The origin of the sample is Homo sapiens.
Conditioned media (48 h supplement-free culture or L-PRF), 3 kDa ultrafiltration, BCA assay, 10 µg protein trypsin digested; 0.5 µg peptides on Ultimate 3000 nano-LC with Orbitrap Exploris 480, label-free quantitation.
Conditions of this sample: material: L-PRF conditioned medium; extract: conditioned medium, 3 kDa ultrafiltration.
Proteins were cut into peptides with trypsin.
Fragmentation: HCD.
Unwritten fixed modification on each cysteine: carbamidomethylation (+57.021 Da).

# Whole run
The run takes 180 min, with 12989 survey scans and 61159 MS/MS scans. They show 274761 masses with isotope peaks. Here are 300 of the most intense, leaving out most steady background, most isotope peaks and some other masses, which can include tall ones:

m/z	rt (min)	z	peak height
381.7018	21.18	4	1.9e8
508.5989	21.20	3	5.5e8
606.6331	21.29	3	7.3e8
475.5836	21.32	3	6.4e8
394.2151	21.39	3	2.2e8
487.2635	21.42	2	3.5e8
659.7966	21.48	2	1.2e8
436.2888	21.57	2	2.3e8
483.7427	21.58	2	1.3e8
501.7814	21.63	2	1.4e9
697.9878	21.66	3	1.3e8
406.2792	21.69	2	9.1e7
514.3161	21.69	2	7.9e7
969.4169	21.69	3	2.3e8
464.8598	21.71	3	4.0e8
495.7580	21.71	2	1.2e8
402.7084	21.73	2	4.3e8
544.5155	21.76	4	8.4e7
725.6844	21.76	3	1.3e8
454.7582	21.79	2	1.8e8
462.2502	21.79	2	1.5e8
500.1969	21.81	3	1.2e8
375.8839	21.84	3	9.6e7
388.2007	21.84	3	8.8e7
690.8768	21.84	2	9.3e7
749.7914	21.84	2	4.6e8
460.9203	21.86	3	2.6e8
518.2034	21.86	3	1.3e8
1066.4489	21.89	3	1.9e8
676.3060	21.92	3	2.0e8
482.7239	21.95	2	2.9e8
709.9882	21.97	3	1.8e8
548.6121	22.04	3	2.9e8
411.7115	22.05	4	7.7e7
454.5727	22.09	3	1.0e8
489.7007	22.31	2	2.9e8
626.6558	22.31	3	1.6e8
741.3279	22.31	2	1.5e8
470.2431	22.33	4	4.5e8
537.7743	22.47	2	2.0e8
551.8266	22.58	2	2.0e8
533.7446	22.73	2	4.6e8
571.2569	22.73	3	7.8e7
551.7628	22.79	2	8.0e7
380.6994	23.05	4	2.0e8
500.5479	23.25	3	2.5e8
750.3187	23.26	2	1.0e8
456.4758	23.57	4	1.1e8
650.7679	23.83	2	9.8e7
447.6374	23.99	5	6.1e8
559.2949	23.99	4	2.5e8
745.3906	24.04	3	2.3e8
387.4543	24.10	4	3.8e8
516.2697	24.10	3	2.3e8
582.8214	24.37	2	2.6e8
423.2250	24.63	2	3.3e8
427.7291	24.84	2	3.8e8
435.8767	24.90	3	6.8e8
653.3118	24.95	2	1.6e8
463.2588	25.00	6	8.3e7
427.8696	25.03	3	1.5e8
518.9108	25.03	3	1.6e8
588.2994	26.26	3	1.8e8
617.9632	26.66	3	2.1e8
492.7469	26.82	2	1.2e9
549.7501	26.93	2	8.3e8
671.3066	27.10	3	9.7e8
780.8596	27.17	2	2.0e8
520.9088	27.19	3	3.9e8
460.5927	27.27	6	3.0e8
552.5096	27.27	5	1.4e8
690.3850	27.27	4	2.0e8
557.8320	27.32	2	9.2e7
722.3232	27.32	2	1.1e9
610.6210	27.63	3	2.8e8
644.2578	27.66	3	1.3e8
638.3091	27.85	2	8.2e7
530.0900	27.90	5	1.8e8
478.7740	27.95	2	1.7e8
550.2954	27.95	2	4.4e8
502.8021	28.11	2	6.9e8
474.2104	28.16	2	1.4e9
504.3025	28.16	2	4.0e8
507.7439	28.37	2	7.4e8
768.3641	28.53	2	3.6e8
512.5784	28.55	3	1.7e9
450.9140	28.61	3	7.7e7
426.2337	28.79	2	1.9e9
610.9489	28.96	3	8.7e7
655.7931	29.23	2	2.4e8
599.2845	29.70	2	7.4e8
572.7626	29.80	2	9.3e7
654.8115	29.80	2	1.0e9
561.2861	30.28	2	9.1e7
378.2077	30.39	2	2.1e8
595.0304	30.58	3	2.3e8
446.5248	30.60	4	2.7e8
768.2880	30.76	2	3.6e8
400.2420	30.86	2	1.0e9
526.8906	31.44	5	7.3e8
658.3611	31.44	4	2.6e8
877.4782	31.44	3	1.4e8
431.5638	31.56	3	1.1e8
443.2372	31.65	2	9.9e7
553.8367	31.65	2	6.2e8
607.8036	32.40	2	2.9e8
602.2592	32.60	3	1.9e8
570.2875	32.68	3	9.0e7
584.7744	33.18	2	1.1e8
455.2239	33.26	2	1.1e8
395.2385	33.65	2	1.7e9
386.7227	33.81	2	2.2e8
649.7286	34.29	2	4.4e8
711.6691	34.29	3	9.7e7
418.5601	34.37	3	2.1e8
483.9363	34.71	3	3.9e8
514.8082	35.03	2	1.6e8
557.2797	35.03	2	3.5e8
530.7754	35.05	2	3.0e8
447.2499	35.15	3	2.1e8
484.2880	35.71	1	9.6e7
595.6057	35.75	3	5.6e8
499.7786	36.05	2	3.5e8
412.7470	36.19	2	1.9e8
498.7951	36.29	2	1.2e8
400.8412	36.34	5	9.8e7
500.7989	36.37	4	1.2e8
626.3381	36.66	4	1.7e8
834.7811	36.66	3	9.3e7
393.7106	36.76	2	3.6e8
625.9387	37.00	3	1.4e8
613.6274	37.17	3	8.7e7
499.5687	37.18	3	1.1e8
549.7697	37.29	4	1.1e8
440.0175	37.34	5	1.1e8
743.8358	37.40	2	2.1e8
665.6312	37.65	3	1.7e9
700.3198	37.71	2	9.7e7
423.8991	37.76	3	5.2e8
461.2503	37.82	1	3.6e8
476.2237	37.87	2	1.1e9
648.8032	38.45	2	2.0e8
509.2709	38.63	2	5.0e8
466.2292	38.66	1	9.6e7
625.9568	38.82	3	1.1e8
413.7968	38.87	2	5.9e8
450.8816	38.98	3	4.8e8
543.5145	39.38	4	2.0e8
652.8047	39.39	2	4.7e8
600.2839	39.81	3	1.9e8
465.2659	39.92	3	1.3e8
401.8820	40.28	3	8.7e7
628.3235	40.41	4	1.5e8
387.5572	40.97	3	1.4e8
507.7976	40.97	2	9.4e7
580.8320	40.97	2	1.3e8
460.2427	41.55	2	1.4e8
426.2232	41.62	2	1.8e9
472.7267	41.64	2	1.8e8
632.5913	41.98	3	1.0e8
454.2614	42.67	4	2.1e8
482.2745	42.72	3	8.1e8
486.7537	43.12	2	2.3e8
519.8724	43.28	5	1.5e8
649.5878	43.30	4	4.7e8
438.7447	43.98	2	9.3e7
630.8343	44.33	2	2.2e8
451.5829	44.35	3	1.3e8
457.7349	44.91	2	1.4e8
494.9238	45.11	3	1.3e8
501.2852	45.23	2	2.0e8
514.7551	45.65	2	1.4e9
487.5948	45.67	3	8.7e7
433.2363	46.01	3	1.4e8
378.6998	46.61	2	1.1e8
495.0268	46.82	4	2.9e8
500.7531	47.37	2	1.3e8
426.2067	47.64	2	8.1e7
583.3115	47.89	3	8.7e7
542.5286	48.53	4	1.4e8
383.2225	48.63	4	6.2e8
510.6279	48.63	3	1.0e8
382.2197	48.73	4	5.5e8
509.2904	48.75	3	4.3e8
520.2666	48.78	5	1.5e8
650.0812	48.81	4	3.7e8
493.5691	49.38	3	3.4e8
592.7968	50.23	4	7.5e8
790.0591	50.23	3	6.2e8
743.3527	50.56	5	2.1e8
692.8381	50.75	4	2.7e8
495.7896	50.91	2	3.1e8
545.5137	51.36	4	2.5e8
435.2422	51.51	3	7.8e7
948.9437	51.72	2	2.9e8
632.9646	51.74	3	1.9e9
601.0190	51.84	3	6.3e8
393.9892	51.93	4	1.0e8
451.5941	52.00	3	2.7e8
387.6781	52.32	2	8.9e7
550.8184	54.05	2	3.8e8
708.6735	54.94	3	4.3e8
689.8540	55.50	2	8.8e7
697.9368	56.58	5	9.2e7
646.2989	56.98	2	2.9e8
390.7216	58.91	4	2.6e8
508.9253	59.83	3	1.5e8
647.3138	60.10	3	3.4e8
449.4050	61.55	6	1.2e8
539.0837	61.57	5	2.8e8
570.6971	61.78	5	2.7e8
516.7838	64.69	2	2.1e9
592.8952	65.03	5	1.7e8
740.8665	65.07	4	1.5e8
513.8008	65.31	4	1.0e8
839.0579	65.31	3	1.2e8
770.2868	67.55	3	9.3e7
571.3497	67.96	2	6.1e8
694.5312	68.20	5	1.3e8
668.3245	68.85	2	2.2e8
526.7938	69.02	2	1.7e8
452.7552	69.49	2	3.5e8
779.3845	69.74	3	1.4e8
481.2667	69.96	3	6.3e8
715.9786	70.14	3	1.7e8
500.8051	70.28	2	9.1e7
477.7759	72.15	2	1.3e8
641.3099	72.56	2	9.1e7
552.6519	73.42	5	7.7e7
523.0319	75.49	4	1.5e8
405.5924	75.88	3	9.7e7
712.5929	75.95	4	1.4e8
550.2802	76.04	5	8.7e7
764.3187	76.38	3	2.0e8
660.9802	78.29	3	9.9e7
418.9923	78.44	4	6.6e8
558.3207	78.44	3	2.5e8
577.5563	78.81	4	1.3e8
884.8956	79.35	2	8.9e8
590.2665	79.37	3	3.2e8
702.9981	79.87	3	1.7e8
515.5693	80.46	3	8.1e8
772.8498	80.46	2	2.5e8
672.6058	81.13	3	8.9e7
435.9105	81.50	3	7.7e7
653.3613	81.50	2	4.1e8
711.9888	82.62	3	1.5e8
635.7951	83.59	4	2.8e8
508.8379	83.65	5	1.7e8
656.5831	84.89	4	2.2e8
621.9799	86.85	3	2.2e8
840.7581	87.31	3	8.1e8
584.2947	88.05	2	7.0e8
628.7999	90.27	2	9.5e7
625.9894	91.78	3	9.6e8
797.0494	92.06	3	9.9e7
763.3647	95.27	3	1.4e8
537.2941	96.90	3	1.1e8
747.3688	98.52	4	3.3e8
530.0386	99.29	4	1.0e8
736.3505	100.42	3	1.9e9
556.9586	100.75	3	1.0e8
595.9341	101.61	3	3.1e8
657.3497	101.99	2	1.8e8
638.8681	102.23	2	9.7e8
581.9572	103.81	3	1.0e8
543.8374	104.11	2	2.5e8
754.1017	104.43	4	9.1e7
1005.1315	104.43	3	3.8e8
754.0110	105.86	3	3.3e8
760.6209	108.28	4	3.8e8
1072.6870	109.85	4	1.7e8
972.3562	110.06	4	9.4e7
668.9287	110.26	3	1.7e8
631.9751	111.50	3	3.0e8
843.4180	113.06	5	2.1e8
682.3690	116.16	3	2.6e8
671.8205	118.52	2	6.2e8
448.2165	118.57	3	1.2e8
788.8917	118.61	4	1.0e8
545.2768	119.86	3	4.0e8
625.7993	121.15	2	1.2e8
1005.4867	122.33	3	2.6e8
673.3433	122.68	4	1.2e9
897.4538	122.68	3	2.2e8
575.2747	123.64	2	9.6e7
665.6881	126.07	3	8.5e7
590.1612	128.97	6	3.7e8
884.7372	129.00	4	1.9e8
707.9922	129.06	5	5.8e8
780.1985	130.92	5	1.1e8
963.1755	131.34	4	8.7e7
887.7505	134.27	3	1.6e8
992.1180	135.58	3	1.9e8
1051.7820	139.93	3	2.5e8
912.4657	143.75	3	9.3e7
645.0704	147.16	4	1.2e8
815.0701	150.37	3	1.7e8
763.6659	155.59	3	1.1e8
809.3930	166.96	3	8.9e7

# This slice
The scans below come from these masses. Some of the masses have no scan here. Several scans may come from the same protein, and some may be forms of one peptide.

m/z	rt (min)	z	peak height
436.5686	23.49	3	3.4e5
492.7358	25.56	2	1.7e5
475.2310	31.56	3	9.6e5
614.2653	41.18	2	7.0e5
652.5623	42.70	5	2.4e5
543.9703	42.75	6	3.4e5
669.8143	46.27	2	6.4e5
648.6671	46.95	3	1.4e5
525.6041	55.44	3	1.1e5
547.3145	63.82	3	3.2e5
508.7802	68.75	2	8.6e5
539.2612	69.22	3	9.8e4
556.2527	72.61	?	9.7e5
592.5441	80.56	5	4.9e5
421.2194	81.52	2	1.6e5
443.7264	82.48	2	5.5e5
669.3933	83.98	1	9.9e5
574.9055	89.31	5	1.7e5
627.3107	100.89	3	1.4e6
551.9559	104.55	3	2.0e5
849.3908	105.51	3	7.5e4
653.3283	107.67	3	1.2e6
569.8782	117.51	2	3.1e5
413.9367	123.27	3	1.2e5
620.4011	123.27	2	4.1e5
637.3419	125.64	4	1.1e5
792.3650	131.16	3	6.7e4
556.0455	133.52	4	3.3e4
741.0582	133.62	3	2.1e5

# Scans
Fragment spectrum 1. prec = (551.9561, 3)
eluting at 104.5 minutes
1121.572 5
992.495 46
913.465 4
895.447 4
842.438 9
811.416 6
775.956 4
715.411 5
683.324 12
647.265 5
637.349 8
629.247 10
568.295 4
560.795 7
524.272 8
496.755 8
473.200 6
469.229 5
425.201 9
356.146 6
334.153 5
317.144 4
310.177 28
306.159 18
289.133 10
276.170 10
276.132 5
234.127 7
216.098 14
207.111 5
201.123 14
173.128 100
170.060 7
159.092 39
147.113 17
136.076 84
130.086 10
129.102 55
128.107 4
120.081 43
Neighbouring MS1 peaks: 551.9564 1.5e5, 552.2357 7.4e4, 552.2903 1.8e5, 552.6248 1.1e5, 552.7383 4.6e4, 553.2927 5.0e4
Candidate sequences: {"SLWFKPEELVDYK": "99%"}
Protein: Nucleoside diphosphate kinase B (NME2, P22392)
Peak assignments: Imm-F at 120.08, y1-H2O+ at 129.10, y1-NH3+ at 130.09, Imm-Y at 136.08, y1+ at 147.11, Imm-W at 159.09, a2+ at 173.13, b2+ at 201.12, internal-FK at 276.17, internal-WF-CO at 306.16, y2+ at 310.18, internal-WF at 334.15, internal-PEE at 356.15, y3+ at 425.20, internal-PEEL at 469.23, y8++ at 496.76, y4+ at 524.27, y9++ at 560.80, internal-PEELV at 568.30, y5+ at 637.35, internal-PEELVD at 683.32, y7+ at 895.45, y8+ at 992.50

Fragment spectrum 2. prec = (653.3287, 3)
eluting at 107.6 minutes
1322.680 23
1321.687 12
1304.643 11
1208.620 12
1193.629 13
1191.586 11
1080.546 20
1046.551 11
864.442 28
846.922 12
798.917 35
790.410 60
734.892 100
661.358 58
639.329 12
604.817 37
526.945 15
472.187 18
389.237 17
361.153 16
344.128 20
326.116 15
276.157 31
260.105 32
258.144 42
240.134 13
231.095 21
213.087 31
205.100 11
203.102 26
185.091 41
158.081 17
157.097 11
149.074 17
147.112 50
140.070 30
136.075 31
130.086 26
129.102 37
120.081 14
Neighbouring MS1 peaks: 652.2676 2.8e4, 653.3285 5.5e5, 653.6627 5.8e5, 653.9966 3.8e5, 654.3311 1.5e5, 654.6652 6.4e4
Candidate sequences: {"ETMQFLNDRLASYLEK": "99%"}
Protein: Keratin, type I cuticular Ha1 (KRT31, Q15323) (or a close relative), a common contaminant
Peak assignments: Imm-F at 120.08, y1-H2O+ at 129.10, y1-NH3+ at 130.09, Imm-Y at 136.08, y1+ at 147.11, a2+ at 203.10, b2-H2O+ at 213.09, b2+ at 231.10, y2-H2O+ at 258.14, internal-MQ at 260.11, y2+ at 276.16, b3-H2O+ at 344.13, internal-TMQ at 361.15, y3+ at 389.24, b4-H2O+ at 472.19, y10++ at 604.82, y5+ at 639.33, y11++ at 661.36, y12++ at 734.89, y13-NH3++ at 790.41, y13++ at 798.92, y14++ at 864.44, y10-NH3+ at 1191.59, y10+ at 1208.62, y11+ at 1321.69

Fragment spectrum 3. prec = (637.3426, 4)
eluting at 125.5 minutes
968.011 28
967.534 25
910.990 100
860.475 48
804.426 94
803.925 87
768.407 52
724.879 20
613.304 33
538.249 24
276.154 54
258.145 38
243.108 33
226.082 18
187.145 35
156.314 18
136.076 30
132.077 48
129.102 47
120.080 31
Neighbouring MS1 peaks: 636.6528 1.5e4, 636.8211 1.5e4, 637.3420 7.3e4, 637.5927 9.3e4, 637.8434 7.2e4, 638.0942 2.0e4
Candidate sequences: {"NQEQLLTLASILREDGKVFDEK": "90%"}
Protein: Heme-binding protein 2 (HEBP2, Q9Y5Z4)
Peak assignments: Imm-F at 120.08, y1-H2O+ at 129.10, b2-NH3+ at 226.08, b2+ at 243.11, y2-H2O+ at 258.15, y2+ at 276.15, y4+ at 538.25, b5+ at 613.30, y12++ at 724.88, y13++ at 768.41, y14++ at 803.93, y7-H2O+ at 804.43, y15++ at 860.48, y16++ at 910.99, y17++ at 967.53

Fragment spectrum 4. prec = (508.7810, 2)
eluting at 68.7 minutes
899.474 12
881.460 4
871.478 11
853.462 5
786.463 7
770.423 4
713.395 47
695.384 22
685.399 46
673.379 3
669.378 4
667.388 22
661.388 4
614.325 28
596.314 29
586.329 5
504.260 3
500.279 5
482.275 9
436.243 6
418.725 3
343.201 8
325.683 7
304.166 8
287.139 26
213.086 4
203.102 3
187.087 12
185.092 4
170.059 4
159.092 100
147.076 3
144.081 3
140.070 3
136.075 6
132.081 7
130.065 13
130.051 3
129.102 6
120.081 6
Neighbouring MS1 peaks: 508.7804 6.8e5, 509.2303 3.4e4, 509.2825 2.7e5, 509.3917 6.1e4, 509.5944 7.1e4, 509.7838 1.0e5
Candidate sequences: {"ETLRNVWV": "99%"}
Protein: Coagulation factor XIII A chain (F13A1, P00488)
Peak assignments: Imm-W at 159.09, a2+ at 203.10, b2-H2O+ at 213.09, y2+ at 304.17, b4-H2O+ at 482.28, b4+ at 500.28, a5+ at 586.33, b5-H2O+ at 596.31, b5+ at 614.33, y5+ at 673.38, a6+ at 685.40, b6-H2O+ at 695.38, b6+ at 713.40, y6+ at 786.46, a7+ at 871.48, b7-H2O+ at 881.46, b7+ at 899.47

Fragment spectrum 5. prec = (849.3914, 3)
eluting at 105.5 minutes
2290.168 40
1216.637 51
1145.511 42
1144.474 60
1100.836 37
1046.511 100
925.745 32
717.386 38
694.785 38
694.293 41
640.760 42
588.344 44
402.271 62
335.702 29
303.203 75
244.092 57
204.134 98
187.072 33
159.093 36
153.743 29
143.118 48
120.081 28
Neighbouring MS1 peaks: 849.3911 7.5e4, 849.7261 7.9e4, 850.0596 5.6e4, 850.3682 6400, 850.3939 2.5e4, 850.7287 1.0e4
Candidate sequences: {"NGPFGHGYGEGAGEGIDDVEWVVGK": "90%"}
Protein: EH domain-containing protein 1 (EHD1, Q9H4M9)
Peak assignments: Imm-F at 120.08, Imm-W at 159.09, internal-GE at 187.07, y2+ at 204.13, internal-GEG at 244.09, y3+ at 303.20, y4+ at 402.27, y5+ at 588.34, b15++ at 694.29, y6+ at 717.39, y9+ at 1046.51, b12+ at 1144.47, y11+ at 1216.64

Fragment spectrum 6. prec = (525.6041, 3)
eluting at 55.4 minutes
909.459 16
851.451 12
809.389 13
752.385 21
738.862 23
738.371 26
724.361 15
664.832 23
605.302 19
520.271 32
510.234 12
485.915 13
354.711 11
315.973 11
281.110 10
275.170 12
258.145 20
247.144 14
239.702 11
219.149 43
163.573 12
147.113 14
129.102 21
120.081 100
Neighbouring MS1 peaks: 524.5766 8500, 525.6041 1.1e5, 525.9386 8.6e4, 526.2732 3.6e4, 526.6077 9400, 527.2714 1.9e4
Candidate sequences: {"VFVRSFDGFSSAQK": "90%"}
Protein: Heme-binding protein 2 (HEBP2, Q9Y5Z4)
Peak assignments: Imm-F at 120.08, y1-H2O+ at 129.10, y1+ at 147.11, a2+ at 219.15, b2+ at 247.14, y2-NH3+ at 258.15, y2+ at 275.17, y5+ at 520.27, y12++ at 664.83, y7+ at 724.36, y13++ at 738.37

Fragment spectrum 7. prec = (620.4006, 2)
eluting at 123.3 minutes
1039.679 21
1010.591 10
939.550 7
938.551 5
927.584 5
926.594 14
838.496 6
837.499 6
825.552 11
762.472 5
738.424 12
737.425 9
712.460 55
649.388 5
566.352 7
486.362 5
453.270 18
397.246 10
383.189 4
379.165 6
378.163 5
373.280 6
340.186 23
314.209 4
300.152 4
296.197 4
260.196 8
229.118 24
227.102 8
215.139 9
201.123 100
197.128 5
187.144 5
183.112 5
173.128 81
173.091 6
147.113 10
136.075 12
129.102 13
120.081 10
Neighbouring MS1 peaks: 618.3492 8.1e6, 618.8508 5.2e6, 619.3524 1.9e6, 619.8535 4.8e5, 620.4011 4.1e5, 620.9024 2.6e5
Candidate sequences: {"TVLTIPEIIIK": "99%"}
Protein: Coagulation factor XIII A chain (F13A1, P00488)
Peak assignments: y1-H2O+ at 129.10, y1+ at 147.11, a2+ at 173.13, b2-H2O+ at 183.11, internal-LT-CO at 187.14, internal-LT-H2O at 197.13, b2+ at 201.12, internal-LT at 215.14, internal-PE at 227.10, y2+ at 260.20, b3-H2O+ at 296.20, b3+ at 314.21, internal-IPE at 340.19, y3+ at 373.28, b4-H2O+ at 397.25, internal-IPEI at 453.27, y4+ at 486.36, internal-PEIII at 566.35, y6+ at 712.46, y7+ at 825.55, y8+ at 926.59, y9+ at 1039.68

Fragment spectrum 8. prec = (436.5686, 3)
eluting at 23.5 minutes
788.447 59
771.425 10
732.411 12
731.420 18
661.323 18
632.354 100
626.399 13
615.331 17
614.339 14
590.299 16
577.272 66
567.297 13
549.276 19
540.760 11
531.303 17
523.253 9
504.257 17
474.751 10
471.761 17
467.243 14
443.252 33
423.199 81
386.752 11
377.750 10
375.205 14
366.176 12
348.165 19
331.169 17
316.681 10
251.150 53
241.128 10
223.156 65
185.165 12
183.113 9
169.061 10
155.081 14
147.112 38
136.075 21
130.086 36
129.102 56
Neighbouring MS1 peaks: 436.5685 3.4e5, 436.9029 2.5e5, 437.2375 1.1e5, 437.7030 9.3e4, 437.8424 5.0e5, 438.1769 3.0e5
Candidate sequences: {"HLDGPGVTRPMK": "99%"}
Protein: Coagulation factor XIII A chain (F13A1, P00488)
Peak assignments: y1-H2O+ at 129.10, y1-NH3+ at 130.09, y1+ at 147.11, internal-GP at 155.08, a2+ at 223.16, b2+ at 251.15, y5++ at 316.68, b3-H2O+ at 348.17, b3+ at 366.18, y3+ at 375.21, b4+ at 423.20, y8++ at 443.25, b9++ at 467.24, y9++ at 471.76, y4+ at 531.30, a6+ at 549.28, b6+ at 577.27, y5-H2O+ at 614.34, y5-NH3+ at 615.33, y5+ at 632.35, y6+ at 731.42, y7+ at 788.45

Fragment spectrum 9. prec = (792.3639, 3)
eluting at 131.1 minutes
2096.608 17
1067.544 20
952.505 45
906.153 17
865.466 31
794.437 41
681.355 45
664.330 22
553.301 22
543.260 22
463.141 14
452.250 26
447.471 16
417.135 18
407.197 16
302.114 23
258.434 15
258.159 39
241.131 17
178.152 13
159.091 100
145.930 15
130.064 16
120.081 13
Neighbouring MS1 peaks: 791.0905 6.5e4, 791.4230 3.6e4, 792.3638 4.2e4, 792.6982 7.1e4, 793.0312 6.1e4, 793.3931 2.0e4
Candidate sequences: {"WVSTSVESMDWDSAIQTGFTK": "90%"}
Protein: Heme-binding protein 2 (HEBP2, Q9Y5Z4)
Peak assignments: Imm-F at 120.08, Imm-W at 159.09, a2+ at 258.16, internal-DW at 302.11, y4+ at 452.25, b5-H2O+ at 543.26, y5+ at 553.30, y6-NH3+ at 664.33, y6+ at 681.36, y7+ at 794.44, y8+ at 865.47, y9+ at 952.51, y10+ at 1067.54

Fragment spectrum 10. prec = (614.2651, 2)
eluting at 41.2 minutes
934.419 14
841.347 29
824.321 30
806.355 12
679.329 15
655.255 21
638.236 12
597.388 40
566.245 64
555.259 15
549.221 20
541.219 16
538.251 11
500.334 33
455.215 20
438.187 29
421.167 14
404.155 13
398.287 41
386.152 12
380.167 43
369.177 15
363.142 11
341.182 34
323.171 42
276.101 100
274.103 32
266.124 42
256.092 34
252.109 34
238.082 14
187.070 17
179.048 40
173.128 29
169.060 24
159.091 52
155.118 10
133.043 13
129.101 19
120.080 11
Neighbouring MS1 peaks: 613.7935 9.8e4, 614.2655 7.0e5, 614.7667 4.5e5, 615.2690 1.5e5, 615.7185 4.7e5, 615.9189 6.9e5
Candidate sequences: {"EGSIWNHQPC": "99%"}
Protein: Vesicular integral-membrane protein VIP36 (LMAN2, Q12907)
Peak assignments: Imm-C(cam) at 133.04, Imm-W at 159.09, b2-H2O+ at 169.06, y1+ at 179.05, b2+ at 187.07, internal-NH at 252.11, b3-H2O+ at 256.09, internal-HQ at 266.12, b3+ at 274.10, y2+ at 276.10, b4-H2O+ at 369.18, internal-NHQ at 380.17, y3-H2O+ at 386.15, y3+ at 404.16, y6++ at 421.17, internal-WNH at 438.19, y4+ at 541.22, b5-H2O+ at 555.26, internal-WNHQ at 566.25, y5-NH3+ at 638.24, y5+ at 655.26, b7-H2O+ at 806.36, y6-NH3+ at 824.32, y6+ at 841.35, b8-H2O+ at 934.42

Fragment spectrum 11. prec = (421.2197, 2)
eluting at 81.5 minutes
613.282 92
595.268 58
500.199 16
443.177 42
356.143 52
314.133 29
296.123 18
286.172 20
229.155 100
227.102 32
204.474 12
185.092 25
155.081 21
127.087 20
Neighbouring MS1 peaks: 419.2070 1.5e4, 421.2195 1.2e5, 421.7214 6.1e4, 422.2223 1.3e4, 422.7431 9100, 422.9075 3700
Candidate sequences: {"EPEEKPL": "70%"}
Protein: Cyclic nucleotide-gated channel beta-3 (CNGB3, Q9NQW8), if the peptide is right
Peak assignments: b2+ at 227.10, y2+ at 229.16, b3+ at 356.14, b5-H2O+ at 595.27, b5+ at 613.28

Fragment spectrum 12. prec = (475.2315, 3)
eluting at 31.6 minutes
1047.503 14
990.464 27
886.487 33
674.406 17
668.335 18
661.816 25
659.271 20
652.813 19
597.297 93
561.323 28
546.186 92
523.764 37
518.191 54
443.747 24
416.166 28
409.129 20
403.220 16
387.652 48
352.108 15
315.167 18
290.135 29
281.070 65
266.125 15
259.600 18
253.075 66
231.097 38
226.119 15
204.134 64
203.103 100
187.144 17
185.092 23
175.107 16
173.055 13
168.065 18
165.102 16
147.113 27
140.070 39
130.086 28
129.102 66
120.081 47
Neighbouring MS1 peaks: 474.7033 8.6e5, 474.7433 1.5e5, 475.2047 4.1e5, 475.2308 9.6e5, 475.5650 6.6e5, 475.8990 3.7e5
Candidate sequences: {"TEFCHRFLEGK": "99%"}
Protein: Protein disulfide-isomerase (P4HB, P07237)
Peak assignments: Imm-F at 120.08, y1-H2O+ at 129.10, y1-NH3+ at 130.09, y1+ at 147.11, a2+ at 203.10, y2+ at 204.13, b2+ at 231.10, y3-H2O+ at 315.17, y7++ at 443.75, y8++ at 523.76, y9++ at 597.30, y10-H2O++ at 652.81, y10++ at 661.82, y7+ at 886.49

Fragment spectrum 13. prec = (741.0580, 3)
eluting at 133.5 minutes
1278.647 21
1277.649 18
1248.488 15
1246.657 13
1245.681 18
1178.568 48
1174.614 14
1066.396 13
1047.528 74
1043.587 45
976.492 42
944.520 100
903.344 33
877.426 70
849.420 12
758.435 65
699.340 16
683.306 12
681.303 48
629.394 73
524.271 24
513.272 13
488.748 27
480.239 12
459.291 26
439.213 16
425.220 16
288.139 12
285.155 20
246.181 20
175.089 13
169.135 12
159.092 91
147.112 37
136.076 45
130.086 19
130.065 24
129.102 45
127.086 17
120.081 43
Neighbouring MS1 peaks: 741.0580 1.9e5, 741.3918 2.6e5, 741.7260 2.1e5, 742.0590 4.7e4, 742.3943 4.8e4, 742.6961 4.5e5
Candidate sequences: {"KYMNSGPVVAMVWEGLNVVK": "99%"}
Protein: Nucleoside diphosphate kinase B (NME2, P22392) (or a close relative)
Peak assignments: y1-H2O+ at 129.10, y1-NH3+ at 130.09, Imm-Y at 136.08, y1+ at 147.11, Imm-W at 159.09, y2+ at 246.18, internal-GLN at 285.16, b8++ at 439.21, y4+ at 459.29, b9-NH3++ at 480.24, b9++ at 488.75, b10++ at 524.27, y6+ at 629.39, b6+ at 681.30, y7+ at 758.44, b8+ at 877.43, y8+ at 944.52, b9+ at 976.49, y9+ at 1043.59, b10+ at 1047.53, y10+ at 1174.61, b11+ at 1178.57, y11+ at 1245.68, b12+ at 1277.65, b12+ iso1 at 1278.65

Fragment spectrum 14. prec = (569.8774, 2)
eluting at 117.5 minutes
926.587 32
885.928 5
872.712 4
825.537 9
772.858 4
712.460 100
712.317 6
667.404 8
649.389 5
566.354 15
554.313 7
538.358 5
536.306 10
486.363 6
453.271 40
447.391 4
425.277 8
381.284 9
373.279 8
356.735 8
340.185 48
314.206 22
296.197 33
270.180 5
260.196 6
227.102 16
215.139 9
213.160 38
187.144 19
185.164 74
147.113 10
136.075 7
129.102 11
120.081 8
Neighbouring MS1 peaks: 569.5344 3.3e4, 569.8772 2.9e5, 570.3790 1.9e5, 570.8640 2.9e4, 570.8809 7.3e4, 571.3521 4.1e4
Against scan 7, this peptide measures about 101.05 Da lighter. Recurring here: that scan's y1+, y2+, y3+, y4+, y6+, y7+ and y8+. Shifted by that mass: scan 7's b3+ to 213.16 (b2+ here).
Candidate sequences: {"VLTIPEIIIK": "99%"}
Protein: Coagulation factor XIII A chain (F13A1, P00488)
Peak assignments: y1-H2O+ at 129.10, y1+ at 147.11, a2+ at 185.16, internal-LT-CO at 187.14, b2+ at 213.16, internal-LT at 215.14, internal-PE at 227.10, y2+ at 260.20, b3-H2O+ at 296.20, b3+ at 314.21, internal-IPE at 340.19, y6++ at 356.74, y3+ at 373.28, internal-LTIP at 425.28, internal-IPEI at 453.27, y4+ at 486.36, internal-PEIII at 566.35, y6+ at 712.46, y7+ at 825.54, y8+ at 926.59

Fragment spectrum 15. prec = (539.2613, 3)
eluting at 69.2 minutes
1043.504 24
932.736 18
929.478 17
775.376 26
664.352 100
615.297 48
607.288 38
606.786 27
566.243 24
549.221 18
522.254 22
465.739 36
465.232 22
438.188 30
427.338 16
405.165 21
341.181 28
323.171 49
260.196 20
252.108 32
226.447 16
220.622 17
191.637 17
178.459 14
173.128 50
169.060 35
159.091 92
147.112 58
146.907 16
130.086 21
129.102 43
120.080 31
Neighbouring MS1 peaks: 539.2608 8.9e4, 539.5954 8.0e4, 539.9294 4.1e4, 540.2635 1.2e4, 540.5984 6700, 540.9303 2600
Relative to scan 10, this peptide measures about 388.25 Da heavier. Moved by the same mass, divided by the ion's charge: that scan's y2+ to 664.35 (y5+ here), y4+ to 929.48 (y7+ here), y5+ to 1043.50 (y8+ here), y6++ to 615.30 (y9++ here).
Candidate sequences: {"EGSIWNHQPCFLK": "99%"}
Protein: Vesicular integral-membrane protein VIP36 (LMAN2, Q12907)
Peak assignments: Imm-F at 120.08, y1-H2O+ at 129.10, y1-NH3+ at 130.09, y1+ at 147.11, Imm-W at 159.09, b2-H2O+ at 169.06, internal-NH at 252.11, y2+ at 260.20, internal-WNH at 438.19, y7++ at 465.23, y8++ at 522.25, internal-WNHQ at 566.24, y9-NH3++ at 606.79, y9-NH3++ iso1 at 607.29, y9++ at 615.30, y5+ at 664.35, y6-NH3+ at 775.38, y7+ at 929.48, y8+ at 1043.50

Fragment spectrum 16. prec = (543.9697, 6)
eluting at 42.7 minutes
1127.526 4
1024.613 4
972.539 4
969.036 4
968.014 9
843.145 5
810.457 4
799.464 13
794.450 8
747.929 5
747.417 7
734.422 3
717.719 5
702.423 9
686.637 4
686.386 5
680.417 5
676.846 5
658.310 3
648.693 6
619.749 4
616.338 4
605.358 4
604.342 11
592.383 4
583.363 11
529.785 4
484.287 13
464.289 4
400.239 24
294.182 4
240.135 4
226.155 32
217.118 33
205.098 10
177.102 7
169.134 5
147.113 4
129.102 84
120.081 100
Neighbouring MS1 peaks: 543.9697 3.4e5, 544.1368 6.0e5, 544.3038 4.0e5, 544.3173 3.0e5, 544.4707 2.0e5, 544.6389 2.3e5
Candidate sequences: {"FGSPKPPVAVKPSSEEKPDKEPKPPFLKPT": "90%"}
Protein: FYN-binding protein 1 (FYB1, O15117)
Peak assignments: Imm-F at 120.08, a2+ at 177.10, b2+ at 205.10, y2+ at 217.12, internal-PK at 226.16, y5-H2O++ at 294.18, y7++ at 400.24, y8++ at 464.29, internal-PPFLK at 583.36, internal-PPVAVK at 592.38, y5+ at 605.36, internal-PKPPFL at 680.42, y6+ at 702.42, y19+++ at 717.72, y13++ at 747.42, y7+ at 799.46, b8+ at 810.46, y9+ at 1024.61

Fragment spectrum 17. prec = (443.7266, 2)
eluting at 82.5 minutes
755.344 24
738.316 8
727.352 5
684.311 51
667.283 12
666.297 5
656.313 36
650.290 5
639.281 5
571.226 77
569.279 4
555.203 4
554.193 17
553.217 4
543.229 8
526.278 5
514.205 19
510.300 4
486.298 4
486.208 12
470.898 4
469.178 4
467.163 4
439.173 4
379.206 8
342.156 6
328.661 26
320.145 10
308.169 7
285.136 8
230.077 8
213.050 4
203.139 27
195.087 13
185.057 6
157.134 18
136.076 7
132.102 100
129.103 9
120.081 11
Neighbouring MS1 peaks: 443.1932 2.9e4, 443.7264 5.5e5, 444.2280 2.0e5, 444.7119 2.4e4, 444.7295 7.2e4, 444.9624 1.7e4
Candidate sequences: {"DNFHGLAI": "99%"}
Protein: Vesicular integral-membrane protein VIP36 (LMAN2, Q12907)
Peak assignments: Imm-F at 120.08, y1+ at 132.10, internal-HG at 195.09, y2+ at 203.14, b2-NH3+ at 213.05, b2+ at 230.08, internal-FH at 285.14, internal-HGL at 308.17, internal-FHG at 342.16, internal-HGLA at 379.21, a4+ at 486.21, y5+ at 510.30, b4+ at 514.21, a5+ at 543.23, b5-H2O+ at 553.22, b5+ at 571.23, a6+ at 656.31, b6-H2O+ at 666.30, b6-NH3+ at 667.28, b6+ at 684.31, a7+ at 727.35, b7-NH3+ at 738.32, b7+ at 755.34

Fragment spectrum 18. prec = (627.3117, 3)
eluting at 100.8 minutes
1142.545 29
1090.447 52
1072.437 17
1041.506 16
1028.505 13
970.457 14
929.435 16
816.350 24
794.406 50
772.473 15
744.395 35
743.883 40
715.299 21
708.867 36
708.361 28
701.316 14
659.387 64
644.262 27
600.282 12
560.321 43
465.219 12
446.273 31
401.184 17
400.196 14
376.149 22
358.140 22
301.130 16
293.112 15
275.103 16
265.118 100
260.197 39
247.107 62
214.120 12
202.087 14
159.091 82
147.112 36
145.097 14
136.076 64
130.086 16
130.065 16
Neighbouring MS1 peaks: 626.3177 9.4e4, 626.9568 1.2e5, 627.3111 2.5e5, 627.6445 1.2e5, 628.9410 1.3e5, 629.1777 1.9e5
Candidate sequences: {"EYTAGREADDIVNWLK": "99%"}
Protein: Protein disulfide-isomerase (P4HB, P07237)
Peak assignments: y1-NH3+ at 130.09, Imm-Y at 136.08, y1+ at 147.11, Imm-W at 159.09, y2+ at 260.20, a2+ at 265.12, b2-H2O+ at 275.10, b2+ at 293.11, internal-NW at 301.13, b3-H2O+ at 376.15, internal-VNW at 400.20, y3+ at 446.27, y4+ at 560.32, y5+ at 659.39, y12++ at 708.36, y12++ iso1 at 708.87, y13++ at 743.88, y6+ at 772.47, y14++ at 794.41, b10-H2O+ at 1090.45

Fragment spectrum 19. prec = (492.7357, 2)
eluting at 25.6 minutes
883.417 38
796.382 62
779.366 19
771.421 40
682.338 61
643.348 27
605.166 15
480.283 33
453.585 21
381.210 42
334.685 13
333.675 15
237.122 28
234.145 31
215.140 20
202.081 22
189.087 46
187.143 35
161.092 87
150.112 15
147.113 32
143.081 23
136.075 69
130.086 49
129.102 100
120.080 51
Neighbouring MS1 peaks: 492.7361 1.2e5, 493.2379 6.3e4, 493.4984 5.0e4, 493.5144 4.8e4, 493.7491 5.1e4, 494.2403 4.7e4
Candidate sequences: {"TSNSDVFSK": "99%"}
Protein: Protein disulfide-isomerase (P4HB, P07237)
Peak assignments: Imm-F at 120.08, y1-H2O+ at 129.10, y1-NH3+ at 130.09, y1+ at 147.11, a2+ at 161.09, b2+ at 189.09, internal-SN at 202.08, y2+ at 234.15, y3+ at 381.21, y4+ at 480.28, y6+ at 682.34, y7-NH3+ at 779.37, y7+ at 796.38, y8+ at 883.42

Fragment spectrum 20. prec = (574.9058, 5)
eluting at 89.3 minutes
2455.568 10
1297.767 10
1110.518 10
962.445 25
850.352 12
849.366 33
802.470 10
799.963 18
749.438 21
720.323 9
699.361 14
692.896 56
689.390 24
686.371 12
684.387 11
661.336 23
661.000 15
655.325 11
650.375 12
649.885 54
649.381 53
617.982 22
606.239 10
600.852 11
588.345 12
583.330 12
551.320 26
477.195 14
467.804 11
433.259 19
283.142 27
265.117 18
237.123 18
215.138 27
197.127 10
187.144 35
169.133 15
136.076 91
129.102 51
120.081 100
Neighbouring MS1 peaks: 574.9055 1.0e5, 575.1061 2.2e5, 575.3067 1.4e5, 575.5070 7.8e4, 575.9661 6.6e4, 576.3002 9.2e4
Candidate sequences: {"DKPTYDEIFYTLSPVNGKITGANAKK": "90%"}
Protein: EH domain-containing protein 1 (EHD1, Q9H4M9)
Peak assignments: Imm-F at 120.08, y1-H2O+ at 129.10, Imm-Y at 136.08, internal-PV-CO at 169.13, internal-TL-CO at 187.14, internal-PV at 197.13, internal-TL at 215.14, internal-TY-CO at 237.12, internal-TY at 265.12, y13+++ at 433.26, internal-PTYD at 477.20, y11++ at 551.32, y6+ at 588.35, y12++ at 600.85, internal-PTYDE at 606.24, y13++ at 649.38, y13++ iso1 at 649.89, y14-NH3++ at 684.39, y7+ at 689.39, y14++ at 692.90, b6+ at 720.32, y15++ at 749.44, y16++ at 799.96, y8+ at 802.47, b7+ at 849.37, b8+ at 962.45, y13+ at 1297.77

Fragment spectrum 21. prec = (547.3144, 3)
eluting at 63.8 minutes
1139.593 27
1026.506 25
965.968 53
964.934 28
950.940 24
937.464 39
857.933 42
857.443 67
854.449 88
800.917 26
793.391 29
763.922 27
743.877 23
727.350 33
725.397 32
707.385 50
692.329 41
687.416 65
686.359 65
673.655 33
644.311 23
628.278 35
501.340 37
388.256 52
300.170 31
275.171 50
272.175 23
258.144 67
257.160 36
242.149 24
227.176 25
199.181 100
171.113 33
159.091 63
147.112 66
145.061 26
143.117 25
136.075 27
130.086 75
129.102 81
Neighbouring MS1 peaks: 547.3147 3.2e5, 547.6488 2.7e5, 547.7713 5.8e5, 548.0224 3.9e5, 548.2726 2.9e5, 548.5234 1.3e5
Candidate sequences: {"LLNRNNEVWLIQK": "99%"}
Protein: Heme-binding protein 2 (HEBP2, Q9Y5Z4)
Peak assignments: y1-H2O+ at 129.10, y1-NH3+ at 130.09, y1+ at 147.11, Imm-W at 159.09, a2+ at 199.18, b2+ at 227.18, internal-IQ at 242.15, y2-H2O+ at 257.16, y2-NH3+ at 258.14, internal-WL-CO at 272.18, y2+ at 275.17, internal-WL at 300.17, y3+ at 388.26, y4+ at 501.34, y5+ at 687.42, y11++ at 707.39, b6+ at 725.40, y12++ at 763.92, b7+ at 854.45, b9+ at 1139.59

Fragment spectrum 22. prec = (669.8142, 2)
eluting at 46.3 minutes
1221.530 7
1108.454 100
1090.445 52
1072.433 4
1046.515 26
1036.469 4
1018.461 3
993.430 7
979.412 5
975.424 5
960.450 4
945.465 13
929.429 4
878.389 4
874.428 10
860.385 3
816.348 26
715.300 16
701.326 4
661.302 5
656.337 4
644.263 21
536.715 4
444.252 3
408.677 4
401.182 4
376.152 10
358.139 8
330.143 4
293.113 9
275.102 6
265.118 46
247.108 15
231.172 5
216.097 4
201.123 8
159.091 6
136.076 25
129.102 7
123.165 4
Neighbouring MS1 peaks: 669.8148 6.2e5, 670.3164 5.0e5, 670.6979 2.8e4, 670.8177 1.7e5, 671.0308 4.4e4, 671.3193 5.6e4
Candidate sequences: {"EYTAGREADDIV": "99%"}
Protein: Protein disulfide-isomerase (P4HB, P07237)
Peak assignments: Imm-Y at 136.08, y2+ at 231.17, a2+ at 265.12, b2-H2O+ at 275.10, b2+ at 293.11, b3-H2O+ at 376.15, y6+ at 661.30, b8-H2O+ at 860.39, y8+ at 874.43, b8+ at 878.39, y9+ at 945.47, b9-H2O+ at 975.42, b9+ at 993.43, y10+ at 1046.52, b10-H2O+ at 1090.45, b10+ at 1108.45, b11+ at 1221.53

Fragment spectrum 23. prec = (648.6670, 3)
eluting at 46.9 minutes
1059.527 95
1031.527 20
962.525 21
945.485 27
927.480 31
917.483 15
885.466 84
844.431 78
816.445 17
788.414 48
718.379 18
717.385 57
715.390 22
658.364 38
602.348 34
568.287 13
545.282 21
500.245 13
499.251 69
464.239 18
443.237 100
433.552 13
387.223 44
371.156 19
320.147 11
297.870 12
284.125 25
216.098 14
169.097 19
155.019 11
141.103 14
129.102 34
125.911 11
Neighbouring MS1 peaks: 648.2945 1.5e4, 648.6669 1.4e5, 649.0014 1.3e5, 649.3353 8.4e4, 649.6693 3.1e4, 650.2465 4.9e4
Candidate sequences: {"TGRVMLGETNPADSKPGTI": "99%"}
Protein: Nucleoside diphosphate kinase B (NME2, P22392) (or a close relative)
Peak assignments: internal-PA-CO at 141.10, internal-PA at 169.10, internal-TN at 216.10, internal-PAD at 284.13, internal-PADS at 371.16, y4+ at 387.22, y9++ at 443.24, b9-H2O++ at 464.24, internal-PADSK at 499.25, b5+ at 545.28, y6+ at 602.35, b6+ at 658.36, b7+ at 715.39, y7+ at 717.39, y8+ at 788.41, b8+ at 844.43, y9+ at 885.47, a9+ at 917.48, b9-H2O+ at 927.48, b9+ at 945.49, a10+ at 1031.53, b10+ at 1059.53

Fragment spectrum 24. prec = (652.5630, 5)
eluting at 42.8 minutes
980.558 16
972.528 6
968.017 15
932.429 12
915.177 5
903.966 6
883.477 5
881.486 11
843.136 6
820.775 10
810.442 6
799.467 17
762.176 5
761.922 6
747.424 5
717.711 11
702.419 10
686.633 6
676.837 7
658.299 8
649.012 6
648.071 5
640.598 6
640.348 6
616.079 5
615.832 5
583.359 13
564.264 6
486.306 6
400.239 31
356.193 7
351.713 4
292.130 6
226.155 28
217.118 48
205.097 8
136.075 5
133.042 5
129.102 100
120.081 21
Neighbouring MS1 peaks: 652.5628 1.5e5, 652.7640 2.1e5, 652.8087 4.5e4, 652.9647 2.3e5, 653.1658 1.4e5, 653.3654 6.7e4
Same neutral mass as scan 16, in a different charge state and at about the same time. Shared peaks include that scan's b2+, b8+, y2+, y6+, y7+, y7++, y13++ and y19+++.
Candidate sequences: {"FGSPKPPVAVKPSSEEKPDKEPKPPFLKPT": "90%"}
Protein: FYN-binding protein 1 (FYB1, O15117)
Peak assignments: Imm-F at 120.08, b2+ at 205.10, y2+ at 217.12, internal-PK at 226.16, b3+ at 292.13, y6++ at 351.71, b7++ at 356.19, y7++ at 400.24, internal-PFLK at 486.31, internal-PPFLK at 583.36, y6+ at 702.42, y19+++ at 717.71, y13++ at 747.42, y7+ at 799.47, b8+ at 810.44, b23+++ at 820.78, b9+ at 881.49, b17++ at 883.48, b10+ at 980.56

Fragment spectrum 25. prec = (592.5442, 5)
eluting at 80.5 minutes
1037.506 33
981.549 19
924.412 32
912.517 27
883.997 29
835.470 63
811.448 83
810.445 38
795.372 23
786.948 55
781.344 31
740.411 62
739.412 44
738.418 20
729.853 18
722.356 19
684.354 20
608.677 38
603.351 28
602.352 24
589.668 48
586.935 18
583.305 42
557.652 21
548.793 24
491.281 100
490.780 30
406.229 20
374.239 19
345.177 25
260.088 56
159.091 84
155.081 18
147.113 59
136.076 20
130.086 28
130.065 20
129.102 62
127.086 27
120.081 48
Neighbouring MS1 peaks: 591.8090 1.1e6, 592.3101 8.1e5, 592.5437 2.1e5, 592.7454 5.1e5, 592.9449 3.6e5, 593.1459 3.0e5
Candidate sequences: {"QKPLPPLFTLGPPPPKPNRPPNVDLTK": "60%"}
Protein: FYN-binding protein 1 (FYB1, O15117), if the peptide is right
Peak assignments: b2-H2O++ at 120.08, y1-H2O+ at 129.10, y1-NH3+ at 130.09, y1+ at 147.11, y16+++ at 589.67, y17+++ at 608.68, y13++ at 738.42, y14++ at 786.95, y15++ at 835.47, y16++ at 884.00, y17++ at 912.52

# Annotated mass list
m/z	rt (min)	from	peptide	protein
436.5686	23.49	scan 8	HLDGPGVTRPMK	F13A1
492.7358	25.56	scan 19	TSNSDVFSK	P4HB
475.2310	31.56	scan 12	TEFCHRFLEGK	P4HB
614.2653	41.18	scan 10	EGSIWNHQPC	LMAN2
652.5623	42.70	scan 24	FGSPKPPVAVKPSSEEKPDKEPKPPFLKPT	FYB1
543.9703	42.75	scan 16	FGSPKPPVAVKPSSEEKPDKEPKPPFLKPT	FYB1
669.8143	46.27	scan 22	EYTAGREADDIV	P4HB
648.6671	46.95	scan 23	TGRVMLGETNPADSKPGTI	NME2 (or a close relative)
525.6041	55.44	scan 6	VFVRSFDGFSSAQK	HEBP2
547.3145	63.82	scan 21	LLNRNNEVWLIQK	HEBP2
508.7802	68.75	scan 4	ETLRNVWV	F13A1
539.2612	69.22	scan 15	EGSIWNHQPCFLK	LMAN2
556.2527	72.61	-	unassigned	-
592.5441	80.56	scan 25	QKPLPPLFTLGPPPPKPNRPPNVDLTK (uncertain)	FYB1, if the peptide is right
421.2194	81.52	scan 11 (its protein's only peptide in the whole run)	EPEEKPL (uncertain)	CNGB3, if the peptide is right (rests on one peptide)
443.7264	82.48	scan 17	DNFHGLAI	LMAN2
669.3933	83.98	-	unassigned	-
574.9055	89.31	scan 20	DKPTYDEIFYTLSPVNGKITGANAKK	EHD1
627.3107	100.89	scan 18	EYTAGREADDIVNWLK	P4HB
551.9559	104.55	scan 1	SLWFKPEELVDYK	NME2
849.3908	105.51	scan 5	NGPFGHGYGEGAGEGIDDVEWVVGK	EHD1
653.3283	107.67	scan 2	ETMQFLNDRLASYLEK	KRT31 (or a close relative), a contaminant
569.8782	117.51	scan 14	VLTIPEIIIK	F13A1
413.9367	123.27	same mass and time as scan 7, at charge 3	TVLTIPEIIIK	F13A1
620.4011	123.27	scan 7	TVLTIPEIIIK	F13A1
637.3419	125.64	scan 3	NQEQLLTLASILREDGKVFDEK	HEBP2
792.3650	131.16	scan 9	WVSTSVESMDWDSAIQTGFTK	HEBP2
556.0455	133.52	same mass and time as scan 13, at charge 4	KYMNSGPVVAMVWEGLNVVK	NME2 (or a close relative)
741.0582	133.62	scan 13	KYMNSGPVVAMVWEGLNVVK	NME2 (or a close relative)

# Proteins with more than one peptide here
- Scans 1, 13 and 23: 3 peptides of Nucleoside diphosphate kinase B (NME2, P22392). These scans cover residues 66-104 and 131-143 of its 152 residues. 2 of the peptides could also come from a close relative.
- Scans 3, 6, 9 and 21: 4 peptides of Heme-binding protein 2 (HEBP2, Q9Y5Z4). These scans cover residues 48-68, 137-172 and 185-197 of its 205 residues.
- Scans 4, 7, 8 and 14: 4 peptides of Coagulation factor XIII A chain (F13A1, P00488). These scans cover residues 626-636 and 659-678 of its 732 residues.
- Scans 5 and 20: 2 peptides of EH domain-containing protein 1 (EHD1, Q9H4M9). These scans cover residues 419-469 of its 534 residues.
- Scans 10, 15 and 17: 3 peptides of Vesicular integral-membrane protein VIP36 (LMAN2, Q12907). These scans cover residues 98-110 and 152-159 of its 356 residues.
- Scans 12, 18, 19 and 22: 4 peptides of Protein disulfide-isomerase (P4HB, P07237). These scans cover residues 115-130, 187-195 and 340-350 of its 508 residues.